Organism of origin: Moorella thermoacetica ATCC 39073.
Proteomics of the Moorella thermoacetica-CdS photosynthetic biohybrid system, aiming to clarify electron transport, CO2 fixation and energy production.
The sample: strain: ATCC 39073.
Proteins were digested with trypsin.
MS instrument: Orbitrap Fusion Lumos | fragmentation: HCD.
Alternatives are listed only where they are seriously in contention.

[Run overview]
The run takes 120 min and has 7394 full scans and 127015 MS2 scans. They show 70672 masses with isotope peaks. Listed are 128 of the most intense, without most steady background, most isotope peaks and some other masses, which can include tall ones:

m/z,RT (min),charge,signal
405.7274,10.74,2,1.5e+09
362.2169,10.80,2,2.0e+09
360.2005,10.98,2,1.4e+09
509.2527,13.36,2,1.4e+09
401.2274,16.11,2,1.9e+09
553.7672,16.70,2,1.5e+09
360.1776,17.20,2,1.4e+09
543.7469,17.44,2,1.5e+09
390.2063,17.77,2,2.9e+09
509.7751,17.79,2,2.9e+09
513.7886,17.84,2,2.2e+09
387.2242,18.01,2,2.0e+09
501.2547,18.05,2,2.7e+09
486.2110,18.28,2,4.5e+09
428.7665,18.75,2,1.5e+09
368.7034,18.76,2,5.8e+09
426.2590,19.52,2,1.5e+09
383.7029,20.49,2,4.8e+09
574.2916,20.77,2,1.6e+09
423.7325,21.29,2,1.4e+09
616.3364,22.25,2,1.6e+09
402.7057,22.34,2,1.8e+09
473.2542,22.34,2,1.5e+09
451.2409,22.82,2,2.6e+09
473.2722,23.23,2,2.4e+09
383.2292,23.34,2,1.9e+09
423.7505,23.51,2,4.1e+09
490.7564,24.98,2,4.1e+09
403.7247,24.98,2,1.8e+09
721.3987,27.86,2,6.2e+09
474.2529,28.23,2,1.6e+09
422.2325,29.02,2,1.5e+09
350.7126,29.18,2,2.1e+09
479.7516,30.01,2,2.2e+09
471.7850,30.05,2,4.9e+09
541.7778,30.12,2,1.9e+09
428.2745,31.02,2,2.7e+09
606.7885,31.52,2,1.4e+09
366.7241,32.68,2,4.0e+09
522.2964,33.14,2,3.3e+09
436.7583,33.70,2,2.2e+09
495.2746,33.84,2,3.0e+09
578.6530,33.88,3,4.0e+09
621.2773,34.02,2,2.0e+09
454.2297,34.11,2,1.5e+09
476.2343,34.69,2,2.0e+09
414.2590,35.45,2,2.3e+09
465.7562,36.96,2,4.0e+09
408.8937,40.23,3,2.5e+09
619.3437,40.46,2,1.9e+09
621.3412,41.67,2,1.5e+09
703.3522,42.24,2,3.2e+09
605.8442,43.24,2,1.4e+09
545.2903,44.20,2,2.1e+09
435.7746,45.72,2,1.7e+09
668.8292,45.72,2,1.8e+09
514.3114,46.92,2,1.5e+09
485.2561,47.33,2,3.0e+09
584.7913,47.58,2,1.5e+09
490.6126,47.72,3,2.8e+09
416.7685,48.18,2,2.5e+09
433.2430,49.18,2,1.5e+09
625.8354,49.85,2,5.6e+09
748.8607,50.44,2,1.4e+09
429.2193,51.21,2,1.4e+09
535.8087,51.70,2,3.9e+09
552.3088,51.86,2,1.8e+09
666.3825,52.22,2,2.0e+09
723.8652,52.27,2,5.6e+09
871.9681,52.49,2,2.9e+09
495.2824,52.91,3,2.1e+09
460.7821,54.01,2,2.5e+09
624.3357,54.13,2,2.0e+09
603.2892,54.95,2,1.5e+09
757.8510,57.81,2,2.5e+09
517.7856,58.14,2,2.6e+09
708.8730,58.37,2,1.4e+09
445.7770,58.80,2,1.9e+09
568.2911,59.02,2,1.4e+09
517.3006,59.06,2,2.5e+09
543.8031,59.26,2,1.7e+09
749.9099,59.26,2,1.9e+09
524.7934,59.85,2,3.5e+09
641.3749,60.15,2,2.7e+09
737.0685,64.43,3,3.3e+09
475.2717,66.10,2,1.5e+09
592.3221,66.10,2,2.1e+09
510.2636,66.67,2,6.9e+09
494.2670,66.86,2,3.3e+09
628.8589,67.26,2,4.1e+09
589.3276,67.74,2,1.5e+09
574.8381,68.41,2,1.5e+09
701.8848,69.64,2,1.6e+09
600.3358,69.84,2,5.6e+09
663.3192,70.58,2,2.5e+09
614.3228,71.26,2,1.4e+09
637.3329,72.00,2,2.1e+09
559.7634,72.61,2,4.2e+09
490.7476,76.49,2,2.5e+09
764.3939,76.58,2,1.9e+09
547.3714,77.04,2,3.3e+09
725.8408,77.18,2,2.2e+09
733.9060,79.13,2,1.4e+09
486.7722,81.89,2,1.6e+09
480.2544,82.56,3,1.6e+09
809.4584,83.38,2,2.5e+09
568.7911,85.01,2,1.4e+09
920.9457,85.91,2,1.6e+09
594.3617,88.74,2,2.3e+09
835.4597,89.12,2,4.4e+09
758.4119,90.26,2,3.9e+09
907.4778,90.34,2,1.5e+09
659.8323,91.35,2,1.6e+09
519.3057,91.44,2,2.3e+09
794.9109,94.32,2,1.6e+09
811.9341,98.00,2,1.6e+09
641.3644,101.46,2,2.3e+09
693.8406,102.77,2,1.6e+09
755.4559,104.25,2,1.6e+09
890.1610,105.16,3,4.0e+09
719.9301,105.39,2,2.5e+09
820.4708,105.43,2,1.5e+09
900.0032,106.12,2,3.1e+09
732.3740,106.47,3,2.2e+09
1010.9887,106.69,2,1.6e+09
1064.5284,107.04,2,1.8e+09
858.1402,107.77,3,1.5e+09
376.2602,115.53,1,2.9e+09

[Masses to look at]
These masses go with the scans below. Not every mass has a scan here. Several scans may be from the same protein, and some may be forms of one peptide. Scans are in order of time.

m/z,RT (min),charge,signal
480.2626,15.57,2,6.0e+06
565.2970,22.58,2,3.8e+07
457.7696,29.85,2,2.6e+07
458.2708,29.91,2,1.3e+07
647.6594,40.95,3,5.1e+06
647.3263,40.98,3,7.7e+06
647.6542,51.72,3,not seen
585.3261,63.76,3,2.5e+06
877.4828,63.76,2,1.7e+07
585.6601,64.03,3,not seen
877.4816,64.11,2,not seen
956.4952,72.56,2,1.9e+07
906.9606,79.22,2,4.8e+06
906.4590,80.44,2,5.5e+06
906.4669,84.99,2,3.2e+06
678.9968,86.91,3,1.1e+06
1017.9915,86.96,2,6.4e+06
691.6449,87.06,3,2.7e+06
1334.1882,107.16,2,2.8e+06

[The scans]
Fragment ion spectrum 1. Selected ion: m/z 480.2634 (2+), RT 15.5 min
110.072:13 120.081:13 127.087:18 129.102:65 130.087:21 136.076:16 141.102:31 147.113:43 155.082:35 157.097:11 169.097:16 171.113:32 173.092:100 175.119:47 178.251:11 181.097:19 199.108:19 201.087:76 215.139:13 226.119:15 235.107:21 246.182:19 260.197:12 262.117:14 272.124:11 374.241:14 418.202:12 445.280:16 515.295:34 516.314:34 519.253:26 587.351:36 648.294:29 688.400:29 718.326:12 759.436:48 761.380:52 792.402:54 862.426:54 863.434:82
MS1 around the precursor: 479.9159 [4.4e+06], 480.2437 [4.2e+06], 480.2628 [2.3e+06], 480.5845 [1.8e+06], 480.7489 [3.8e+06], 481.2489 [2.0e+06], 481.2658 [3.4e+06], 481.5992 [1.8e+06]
Fragment annotation:
  147.113 y1 +K
  260.197 y2 +L
  374.241 y3 +N
  445.280 y4 +A
  516.314 y5 +A
  587.351 y6 +A
  688.400 y7 +T
  759.436 y8 +A
  201.087 b2 +AE
  272.124 b3 +A
  129.102 y1-H2O
  130.087 y1-NH3
  173.092 a2
Putative peptide: AEATAAANLK
Reliability: 0.99
Source protein: Secretion protein HlyD (Moth_2355, Q2RFZ9)

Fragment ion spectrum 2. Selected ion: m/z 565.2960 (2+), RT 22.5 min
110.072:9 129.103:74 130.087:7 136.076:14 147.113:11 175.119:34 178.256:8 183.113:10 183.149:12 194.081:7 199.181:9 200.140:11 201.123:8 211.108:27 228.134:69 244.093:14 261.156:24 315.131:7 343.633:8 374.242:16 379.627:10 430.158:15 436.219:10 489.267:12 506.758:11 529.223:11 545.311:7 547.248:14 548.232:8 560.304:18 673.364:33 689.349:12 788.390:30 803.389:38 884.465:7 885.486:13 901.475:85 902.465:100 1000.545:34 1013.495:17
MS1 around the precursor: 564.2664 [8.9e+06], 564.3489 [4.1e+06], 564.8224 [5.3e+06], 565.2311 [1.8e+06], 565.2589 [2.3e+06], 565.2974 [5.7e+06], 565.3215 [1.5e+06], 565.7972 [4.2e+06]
Fragment annotation:
  147.113 y1 +K
  261.156 y2 +N
  374.242 y3 +I
  489.267 y4 +D
  560.304 y5 +A
  689.349 y6 +E
  803.389 y7 +N
  902.465 y8 +V
  228.134 b2 +VQ
  129.103 y1-H2O
  130.087 y1-NH3
  1013.495 y9-NH3
  506.758 y9-H2O 2+
  211.108 b2-NH3
  200.140 a2
  244.093 int NE
  315.131 int NEA
  430.158 int NEAD
Putative peptide: VQVNEADINK
Reliability: 0.99
Source protein: Secretion protein HlyD (Moth_2355, Q2RFZ9)

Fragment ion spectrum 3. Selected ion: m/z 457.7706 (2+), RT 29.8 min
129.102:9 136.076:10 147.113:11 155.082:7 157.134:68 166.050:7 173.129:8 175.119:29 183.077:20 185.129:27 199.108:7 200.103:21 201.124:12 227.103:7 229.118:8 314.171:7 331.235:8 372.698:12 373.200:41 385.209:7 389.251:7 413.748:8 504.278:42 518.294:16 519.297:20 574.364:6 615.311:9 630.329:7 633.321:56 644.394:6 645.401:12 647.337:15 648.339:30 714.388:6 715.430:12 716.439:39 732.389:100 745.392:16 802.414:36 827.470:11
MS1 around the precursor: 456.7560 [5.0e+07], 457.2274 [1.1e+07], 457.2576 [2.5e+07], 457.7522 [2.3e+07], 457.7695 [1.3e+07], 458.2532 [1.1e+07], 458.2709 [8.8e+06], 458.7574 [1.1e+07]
Fragment annotation:
  147.113 y1 +K
  331.235 y3 +AL
  644.394 y6 +ALE
  715.430 y7 +A
  200.103 b2 +AQ
  129.102 y1-H2O
  183.077 b2-NH3
Putative peptide: AQAALEALK
Reliability: 0.90
Source protein: Secretion protein HlyD (Moth_2355, Q2RFZ9)

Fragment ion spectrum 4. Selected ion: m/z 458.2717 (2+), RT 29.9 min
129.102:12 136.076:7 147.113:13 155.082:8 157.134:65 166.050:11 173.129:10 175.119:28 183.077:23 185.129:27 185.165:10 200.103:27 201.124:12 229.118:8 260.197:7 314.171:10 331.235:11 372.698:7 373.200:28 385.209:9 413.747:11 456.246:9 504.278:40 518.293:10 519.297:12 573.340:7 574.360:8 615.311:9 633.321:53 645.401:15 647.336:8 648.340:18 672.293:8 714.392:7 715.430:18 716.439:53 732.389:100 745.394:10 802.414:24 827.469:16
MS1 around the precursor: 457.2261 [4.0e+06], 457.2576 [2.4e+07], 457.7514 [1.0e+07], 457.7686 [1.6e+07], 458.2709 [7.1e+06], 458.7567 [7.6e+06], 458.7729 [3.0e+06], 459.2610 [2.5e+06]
Fragment annotation:
  147.113 y1 +K
  260.197 y2 +L
  331.235 y3 +A
  715.430 y7
  200.103 b2 +AQ
  129.102 y1-H2O
  183.077 b2-NH3
  716.439 y7 isotope
Putative peptide: AQAALEALK as its M+1 isotope
Reliability: 0.65
Source protein: Secretion protein HlyD (Moth_2355, Q2RFZ9), if the peptide is right

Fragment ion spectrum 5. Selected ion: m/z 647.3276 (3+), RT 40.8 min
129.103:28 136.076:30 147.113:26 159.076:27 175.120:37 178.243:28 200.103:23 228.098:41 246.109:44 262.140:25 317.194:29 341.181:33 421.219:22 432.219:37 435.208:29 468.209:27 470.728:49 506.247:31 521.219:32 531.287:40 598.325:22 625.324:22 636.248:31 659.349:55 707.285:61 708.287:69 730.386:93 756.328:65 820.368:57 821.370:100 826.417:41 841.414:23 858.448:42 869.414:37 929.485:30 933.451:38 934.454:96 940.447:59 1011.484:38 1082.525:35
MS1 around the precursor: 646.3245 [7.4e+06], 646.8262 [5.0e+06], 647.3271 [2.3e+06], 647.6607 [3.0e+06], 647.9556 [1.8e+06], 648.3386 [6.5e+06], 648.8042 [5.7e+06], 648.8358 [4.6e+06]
Fragment annotation:
  175.120 y1 +R
  317.194 y3 +AA
  432.219 y4 +D
  531.287 y5 +V
  659.349 y6 +Q
  730.386 y7 +A
  858.448 y8 +Q
  929.485 y9 +A
  756.328 b7
  869.414 b8 +I
  435.208 b8 2+
  940.447 b9 +A
  470.728 b9 2+
  1011.484 b10 +A
  506.247 b10 2+
  1082.525 b11 +A
  841.414 y8-NH3
  421.219 y8-NH3 2+
  200.103 int AQ
Putative peptide: NGSRPEDIAAAQAQVDAAR
Reliability: 0.99
Source protein: Secretion protein HlyD (Moth_2355, Q2RFZ9)
Probably co-isolated: TGSILLADGSDDK (2+, m/z 646.32): y1 147.113, b2 159.076, b3 246.109, y2 262.140, y5 521.219, y6 636.248, y7 707.285, y8 820.368, y9 933.451

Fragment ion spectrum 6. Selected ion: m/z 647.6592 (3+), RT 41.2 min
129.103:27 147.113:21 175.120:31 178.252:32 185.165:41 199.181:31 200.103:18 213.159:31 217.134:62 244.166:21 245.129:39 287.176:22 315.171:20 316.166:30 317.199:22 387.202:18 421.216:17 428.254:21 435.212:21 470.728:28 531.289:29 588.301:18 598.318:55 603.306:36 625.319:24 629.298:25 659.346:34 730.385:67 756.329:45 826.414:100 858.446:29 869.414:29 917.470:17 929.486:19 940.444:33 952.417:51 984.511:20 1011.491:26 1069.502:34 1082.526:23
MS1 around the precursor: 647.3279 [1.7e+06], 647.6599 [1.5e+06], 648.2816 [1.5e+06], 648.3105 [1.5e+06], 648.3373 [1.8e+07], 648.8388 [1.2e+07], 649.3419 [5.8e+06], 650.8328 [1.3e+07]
Fragment annotation:
  175.120 y1 +R
  317.199 y3 +AA
  531.289 y5 +VD
  659.346 y6 +Q
  730.385 y7 +A
  858.446 y8 +Q
  929.486 y9 +A
  756.329 b7
  869.414 b8 +I
  435.212 b8 2+
  940.444 b9 +A
  470.728 b9 2+
  1011.491 b10 +A
  1082.526 b11 +A
  421.216 y8-NH3 2+
Putative peptide: NGSRPEDIAAAQAQVDAAR as its M+1 isotope
Reliability: 0.99
Source protein: Secretion protein HlyD (Moth_2355, Q2RFZ9)

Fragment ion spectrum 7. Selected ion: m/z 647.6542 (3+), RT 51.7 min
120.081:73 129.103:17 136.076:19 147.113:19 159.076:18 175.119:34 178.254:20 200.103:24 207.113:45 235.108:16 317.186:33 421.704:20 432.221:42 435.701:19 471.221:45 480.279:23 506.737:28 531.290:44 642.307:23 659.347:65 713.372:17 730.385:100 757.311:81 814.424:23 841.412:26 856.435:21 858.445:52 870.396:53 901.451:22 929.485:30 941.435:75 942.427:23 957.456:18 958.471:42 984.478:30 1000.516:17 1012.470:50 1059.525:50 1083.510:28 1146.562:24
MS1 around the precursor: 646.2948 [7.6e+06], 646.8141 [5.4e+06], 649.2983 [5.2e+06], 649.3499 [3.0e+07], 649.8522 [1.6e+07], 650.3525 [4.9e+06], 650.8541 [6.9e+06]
Relative to scan 5, the neutral mass is about 0.98 Da heavier. Shared peaks include that scan's y1, y4, y5, y6, y7, y8 and y9. Shifted by that mass, divided by the ion's charge: that scan's b7 to 757.311, b8 to 870.396, b8 2+ to 435.701, b9 to 941.435, b9 2+ to 471.221.
Fragment annotation:
  175.119 y1 +R
  432.221 y4 +DAA
  531.290 y5 +V
  659.347 y6 +Q
  730.385 y7 +A
  858.445 y8 +Q
  929.485 y9 +A
  1000.516 y10 +A
  757.311 b7
  870.396 b8 +I
  435.701 b8 2+
  941.435 b9 +A
  471.221 b9 2+
  1012.470 b10 +A
  506.737 b10 2+
  1083.510 b11 +A
  841.412 y8-NH3
  984.478 a10
  200.103 int AQ
Putative peptide: N[+0.9840]GSRPEDIAAAQAQVDAAR
Reliability: 0.85
Source protein: Secretion protein HlyD (Moth_2355, Q2RFZ9)

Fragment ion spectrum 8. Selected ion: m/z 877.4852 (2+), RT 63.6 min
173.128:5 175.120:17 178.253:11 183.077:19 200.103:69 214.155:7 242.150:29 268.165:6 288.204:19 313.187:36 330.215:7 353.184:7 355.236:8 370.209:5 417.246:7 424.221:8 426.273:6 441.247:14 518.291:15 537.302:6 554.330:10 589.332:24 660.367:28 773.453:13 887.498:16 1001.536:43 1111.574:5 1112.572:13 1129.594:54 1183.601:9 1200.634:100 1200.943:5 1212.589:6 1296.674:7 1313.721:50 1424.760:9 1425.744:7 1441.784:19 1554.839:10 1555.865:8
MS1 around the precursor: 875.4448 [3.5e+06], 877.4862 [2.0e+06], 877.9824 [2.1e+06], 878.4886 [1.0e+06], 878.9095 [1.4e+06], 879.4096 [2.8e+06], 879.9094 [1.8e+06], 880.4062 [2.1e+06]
Fragment annotation:
  175.120 y1 +R
  288.204 y2 +I
  417.246 y3 +E
  518.291 y4 +T
  589.332 y5 +A
  660.367 y6 +A
  773.453 y7 +L
  887.498 y8 +N
  1001.536 y9 +N
  1129.594 y10 +Q
  1200.634 y11 +A
  1313.721 y12 +L
  1441.784 y13 +Q
  200.103 b2 +AQ
  313.187 b3 +L
  441.247 b4 +Q
  554.330 b5 +L
  1112.572 y10-NH3
  1183.601 y11-NH3
  1424.760 y13-NH3
  183.077 b2-NH3
  424.221 b4-NH3
  537.302 b5-NH3
  214.155 int QL-CO
  242.150 int QL
  355.236 int LQL
  370.209 int QLQ
  426.273 int LQLA
Putative peptide: AQLQLAQNNLAATEIR
Reliability: 0.99
Source protein: Secretion protein HlyD (Moth_2355, Q2RFZ9)

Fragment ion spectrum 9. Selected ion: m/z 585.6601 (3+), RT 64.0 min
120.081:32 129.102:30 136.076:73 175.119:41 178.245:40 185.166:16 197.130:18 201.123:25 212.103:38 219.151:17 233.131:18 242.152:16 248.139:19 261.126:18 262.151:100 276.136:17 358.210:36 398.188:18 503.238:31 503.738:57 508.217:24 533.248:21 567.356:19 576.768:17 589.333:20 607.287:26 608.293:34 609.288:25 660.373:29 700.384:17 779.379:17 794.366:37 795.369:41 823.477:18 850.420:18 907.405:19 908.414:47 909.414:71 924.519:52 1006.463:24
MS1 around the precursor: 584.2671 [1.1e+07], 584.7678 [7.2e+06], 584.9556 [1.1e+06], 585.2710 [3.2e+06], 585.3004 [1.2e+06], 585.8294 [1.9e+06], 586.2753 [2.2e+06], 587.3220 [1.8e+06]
Fragment annotation:
  175.119 y1 +R
  589.333 y5
  660.373 y6 +A
Putative peptide: AQLQLAQNNLAATEIR as its M+1 isotope
Reliability: 0.55
Source protein: Secretion protein HlyD (Moth_2355, Q2RFZ9), if the peptide is right

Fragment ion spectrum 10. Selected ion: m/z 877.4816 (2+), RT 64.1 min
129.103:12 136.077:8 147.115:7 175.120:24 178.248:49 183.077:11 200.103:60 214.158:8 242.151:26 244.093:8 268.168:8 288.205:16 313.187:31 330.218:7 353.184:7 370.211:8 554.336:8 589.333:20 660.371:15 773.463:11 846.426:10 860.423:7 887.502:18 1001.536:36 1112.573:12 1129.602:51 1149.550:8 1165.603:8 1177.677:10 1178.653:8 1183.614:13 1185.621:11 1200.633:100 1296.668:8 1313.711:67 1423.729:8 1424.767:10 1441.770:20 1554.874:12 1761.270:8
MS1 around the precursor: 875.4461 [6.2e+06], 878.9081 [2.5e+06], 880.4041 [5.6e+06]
The same precursor as scan 8. The peaks in common include scan 8's y6, y7, y8, y9, y10, y11, y12 and y13.
Fragment annotation:
  175.120 y1 +R
  288.205 y2 +I
  589.333 y5 +ATE
  660.371 y6 +A
  773.463 y7 +L
  887.502 y8 +N
  1001.536 y9 +N
  1129.602 y10 +Q
  1200.633 y11 +A
  1313.711 y12 +L
  1441.770 y13 +Q
  1554.874 y14 +L
  200.103 b2 +AQ
  313.187 b3 +L
  554.336 b5 +QL
  1112.573 y10-NH3
  1183.614 y11-NH3
  1296.668 y12-NH3
  1424.767 y13-NH3
  183.077 b2-NH3
  214.158 int QL-CO
  242.151 int QL
  370.211 int QLQ
Putative peptide: AQLQLAQNNLAATEIR
Reliability: 0.99
Source protein: Secretion protein HlyD (Moth_2355, Q2RFZ9)

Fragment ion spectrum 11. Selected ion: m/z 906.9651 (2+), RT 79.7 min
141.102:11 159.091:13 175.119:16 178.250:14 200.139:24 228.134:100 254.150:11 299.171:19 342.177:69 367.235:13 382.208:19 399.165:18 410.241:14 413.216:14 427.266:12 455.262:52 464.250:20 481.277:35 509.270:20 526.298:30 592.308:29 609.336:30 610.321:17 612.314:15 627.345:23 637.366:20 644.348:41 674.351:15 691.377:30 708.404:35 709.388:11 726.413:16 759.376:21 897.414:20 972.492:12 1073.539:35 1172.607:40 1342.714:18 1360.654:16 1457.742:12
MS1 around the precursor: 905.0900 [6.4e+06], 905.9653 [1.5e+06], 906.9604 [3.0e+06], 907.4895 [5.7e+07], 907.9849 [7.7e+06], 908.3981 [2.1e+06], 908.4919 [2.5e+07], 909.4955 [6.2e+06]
Fragment annotation:
  175.119 y1 +R
  644.348 y6
  759.376 y7 +N[+0.9840]
  972.492 y9 +NV
  1073.539 y10 +T
  1172.607 y11 +V
  1342.714 y13 +GI
  1457.742 y14 +D
  141.102 a2
  342.177 int GQVG
  399.165 int PWD
  413.216 int QVGQ
  159.091 Imm-W
Putative peptide: APWDGIVTNVN[+0.9840]GQVGQR as its M+1 isotope
Reliability: 0.40
Source protein: Secretion protein HlyD (Moth_2355, Q2RFZ9), if the peptide is right

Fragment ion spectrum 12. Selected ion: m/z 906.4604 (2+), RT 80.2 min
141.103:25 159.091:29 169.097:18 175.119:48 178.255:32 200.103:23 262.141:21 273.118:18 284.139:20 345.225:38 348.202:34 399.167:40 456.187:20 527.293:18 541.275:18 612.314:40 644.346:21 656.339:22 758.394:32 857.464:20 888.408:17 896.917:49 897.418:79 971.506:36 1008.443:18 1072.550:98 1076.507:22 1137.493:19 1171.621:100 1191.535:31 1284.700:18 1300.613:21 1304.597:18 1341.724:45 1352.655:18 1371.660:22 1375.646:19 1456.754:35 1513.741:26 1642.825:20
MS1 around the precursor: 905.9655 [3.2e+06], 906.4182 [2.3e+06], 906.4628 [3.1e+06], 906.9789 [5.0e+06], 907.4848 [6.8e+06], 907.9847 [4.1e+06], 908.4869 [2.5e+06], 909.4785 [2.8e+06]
Fragment annotation:
  175.119 y1 +R
  644.346 y6
  758.394 y7 +N
  857.464 y8 +V
  971.506 y9 +N
  1072.550 y10 +T
  1171.621 y11 +V
  1284.700 y12 +I
  1341.724 y13 +G
  1456.754 y14 +D
  1642.825 y15 +W
  169.097 b2 +AP
  1352.655 b13
  141.103 a2
  284.139 int PW
  399.167 int PWD
  456.187 int PWDG
  159.091 Imm-W
Putative peptide: APWDGIVTNVNGQVGQR as its M+1 isotope
Reliability: 0.90
Source protein: Secretion protein HlyD (Moth_2355, Q2RFZ9)

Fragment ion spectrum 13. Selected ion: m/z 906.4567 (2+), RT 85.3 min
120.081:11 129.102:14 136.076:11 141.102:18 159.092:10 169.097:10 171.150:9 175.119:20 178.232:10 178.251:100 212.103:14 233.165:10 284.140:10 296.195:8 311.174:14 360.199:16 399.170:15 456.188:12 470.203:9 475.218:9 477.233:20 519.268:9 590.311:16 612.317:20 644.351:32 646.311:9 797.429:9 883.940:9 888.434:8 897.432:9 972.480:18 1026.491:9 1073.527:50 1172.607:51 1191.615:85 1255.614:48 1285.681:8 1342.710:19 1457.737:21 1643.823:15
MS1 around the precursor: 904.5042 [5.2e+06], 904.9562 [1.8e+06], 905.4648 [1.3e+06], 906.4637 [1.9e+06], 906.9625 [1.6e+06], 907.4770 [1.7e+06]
Fragment annotation:
  175.119 y1 +R
  360.199 y3 +GQ
  644.351 y6 +GQV
  972.480 y9 +NVN[+0.9840]
  1073.527 y10 +T
  1172.607 y11 +V
  1285.681 y12 +I
  1342.710 y13 +G
  1457.737 y14 +D
  1643.823 y15 +W
  169.097 b2 +AP
  470.203 b4 +WD
  141.102 a2
  399.170 int PWD
  456.188 int PWDG
  159.092 Imm-W
Putative peptide: APWDGIVTNVN[+0.9840]GQVGQR
Reliability: 0.85
Other contenders: APWDGIVTN[+0.9840]VNGQVGQR, 0.10
Too few site-determining ions to place the modification firmly.
Source protein: Secretion protein HlyD (Moth_2355, Q2RFZ9)

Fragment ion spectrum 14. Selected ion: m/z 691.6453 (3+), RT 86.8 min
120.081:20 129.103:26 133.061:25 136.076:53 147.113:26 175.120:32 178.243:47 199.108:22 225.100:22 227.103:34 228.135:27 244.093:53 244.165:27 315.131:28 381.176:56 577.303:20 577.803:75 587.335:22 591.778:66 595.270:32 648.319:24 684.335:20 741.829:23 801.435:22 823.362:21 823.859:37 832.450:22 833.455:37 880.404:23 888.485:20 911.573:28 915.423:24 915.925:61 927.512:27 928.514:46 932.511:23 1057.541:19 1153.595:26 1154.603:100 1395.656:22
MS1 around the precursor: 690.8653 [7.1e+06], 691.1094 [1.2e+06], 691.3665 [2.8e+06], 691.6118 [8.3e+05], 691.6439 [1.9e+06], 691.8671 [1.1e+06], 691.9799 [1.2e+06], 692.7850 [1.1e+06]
Fragment annotation:
  175.120 y1 +R
  741.829 y14 2+
  823.362 y15 2+ +Y
  915.423 y17 2+ +AL
  244.093 b2 +DQ
  315.131 b3 +A
  136.076 Imm-Y
  823.859 y15 2+ isotope
Putative peptide: DQALYDAGALSEVDLNNAR plus a calcium ion in place of two protons (+37.947 Da), site not determined
Reliability: 0.40
Source protein: Secretion protein HlyD (Moth_2355, Q2RFZ9), if the peptide is right

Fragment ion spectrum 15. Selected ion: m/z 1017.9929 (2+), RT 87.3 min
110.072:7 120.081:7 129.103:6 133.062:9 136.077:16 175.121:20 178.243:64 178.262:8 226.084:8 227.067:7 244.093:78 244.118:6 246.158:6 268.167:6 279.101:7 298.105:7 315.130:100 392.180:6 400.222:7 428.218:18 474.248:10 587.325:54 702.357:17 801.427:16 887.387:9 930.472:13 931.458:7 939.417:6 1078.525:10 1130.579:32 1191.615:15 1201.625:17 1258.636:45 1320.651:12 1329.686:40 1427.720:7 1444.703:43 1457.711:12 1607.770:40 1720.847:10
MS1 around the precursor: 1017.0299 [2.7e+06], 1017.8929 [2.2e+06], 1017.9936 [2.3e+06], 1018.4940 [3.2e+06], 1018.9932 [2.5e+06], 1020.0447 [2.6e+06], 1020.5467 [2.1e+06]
Fragment annotation:
  175.121 y1 +R
  246.158 y2 +A
  474.248 y4 +NN
  587.325 y5 +L
  702.357 y6 +D
  801.427 y7 +V
  930.472 y8 +E
  1130.579 y10 +LS
  1201.625 y11 +A
  1258.636 y12 +G
  1329.686 y13 +A
  1444.703 y14 +D
  1607.770 y15 +Y
  1720.847 y16 +L
  244.093 b2 +DQ
  315.130 b3 +A
  428.218 b4 +L
  226.084 b2-H2O
  227.067 b2-NH3
  298.105 b3-NH3
  887.387 b9-H2O
  400.222 a4
  279.101 int YD
  136.077 Imm-Y
Putative peptide: DQALYDAGALSEVDLNNAR
Reliability: 0.99
Source protein: Secretion protein HlyD (Moth_2355, Q2RFZ9)

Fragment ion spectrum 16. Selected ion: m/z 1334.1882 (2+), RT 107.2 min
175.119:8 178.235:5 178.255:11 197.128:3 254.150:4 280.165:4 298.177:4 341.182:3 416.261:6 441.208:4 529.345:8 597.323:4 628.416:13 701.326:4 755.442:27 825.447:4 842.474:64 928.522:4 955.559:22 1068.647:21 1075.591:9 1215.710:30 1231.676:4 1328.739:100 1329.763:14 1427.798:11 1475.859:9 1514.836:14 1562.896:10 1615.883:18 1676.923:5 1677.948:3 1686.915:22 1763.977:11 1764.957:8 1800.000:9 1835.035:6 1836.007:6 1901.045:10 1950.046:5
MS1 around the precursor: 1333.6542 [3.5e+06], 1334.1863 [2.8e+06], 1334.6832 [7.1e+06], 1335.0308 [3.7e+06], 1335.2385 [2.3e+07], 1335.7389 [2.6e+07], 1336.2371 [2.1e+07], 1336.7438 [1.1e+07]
Fragment annotation:
  175.119 y1 +R
  416.261 y3 +QL
  529.345 y4 +L
  755.442 y6 +PE
  842.474 y7 +S
  955.559 y8 +I
  1068.647 y9 +L
  1215.710 y10 +F
  1475.859 y12 +FI
  1562.896 y13 +S
  1676.923 y14 +N
  1763.977 y15 +S
  1835.035 y16 +A
  1950.046 y17 +D
  825.447 y7-NH3
  441.208 b5-H2O
  280.165 int ISP-H2O
  298.177 int ISP
Putative peptide: VGSNTSATDASNSFIFLISPELQLR
Reliability: 0.99
Source protein: Secretion protein HlyD (Moth_2355, Q2RFZ9)

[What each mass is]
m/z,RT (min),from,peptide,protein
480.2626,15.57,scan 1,AEATAAANLK,Secretion protein HlyD (Q2RFZ9)
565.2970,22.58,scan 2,VQVNEADINK,Secretion protein HlyD (Q2RFZ9)
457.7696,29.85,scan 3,AQAALEALK,Secretion protein HlyD (Q2RFZ9)
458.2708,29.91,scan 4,AQAALEALK as its M+1 isotope (uncertain),"Secretion protein HlyD (Q2RFZ9), if the peptide is right"
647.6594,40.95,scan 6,NGSRPEDIAAAQAQVDAAR as its M+1 isotope,Secretion protein HlyD (Q2RFZ9)
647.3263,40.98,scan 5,NGSRPEDIAAAQAQVDAAR,Secretion protein HlyD (Q2RFZ9)
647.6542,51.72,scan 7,N[+0.9840]GSRPEDIAAAQAQVDAAR,Secretion protein HlyD (Q2RFZ9)
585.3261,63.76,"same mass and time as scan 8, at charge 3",AQLQLAQNNLAATEIR,Secretion protein HlyD (Q2RFZ9)
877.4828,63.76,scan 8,AQLQLAQNNLAATEIR,Secretion protein HlyD (Q2RFZ9)
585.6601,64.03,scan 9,AQLQLAQNNLAATEIR as its M+1 isotope (uncertain),"Secretion protein HlyD (Q2RFZ9), if the peptide is right"
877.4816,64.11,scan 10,AQLQLAQNNLAATEIR,Secretion protein HlyD (Q2RFZ9)
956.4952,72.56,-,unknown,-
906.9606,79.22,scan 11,APWDGIVTNVN[+0.9840]GQVGQR as its M+1 isotope (only a guess),"Secretion protein HlyD (Q2RFZ9), if the peptide is right"
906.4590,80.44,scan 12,APWDGIVTNVNGQVGQR as its M+1 isotope,Secretion protein HlyD (Q2RFZ9)
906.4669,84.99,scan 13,APWDGIVTNVN[+0.9840]GQVGQR (site uncertain),Secretion protein HlyD (Q2RFZ9)
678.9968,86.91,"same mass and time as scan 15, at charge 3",DQALYDAGALSEVDLNNAR,Secretion protein HlyD (Q2RFZ9)
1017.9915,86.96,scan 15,DQALYDAGALSEVDLNNAR,Secretion protein HlyD (Q2RFZ9)
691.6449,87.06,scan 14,"DQALYDAGALSEVDLNNAR and a calcium ion in place of two protons (+37.947 Da), position not fixed by the fragments (only a guess)","Secretion protein HlyD (Q2RFZ9), if the peptide is right"
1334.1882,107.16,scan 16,VGSNTSATDASNSFIFLISPELQLR,Secretion protein HlyD (Q2RFZ9)

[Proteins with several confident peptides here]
- Scans 1, 2, 3, 5, 6, 7, 8, 10, 12, 13, 15 and 16: 8 peptides of Secretion protein HlyD (Moth_2355, Q2RFZ9). These scans cover residues 162-180, 182-191 and 193-288 of its 509 residues. Scans 4, 9, 11 and 14 may belong here too.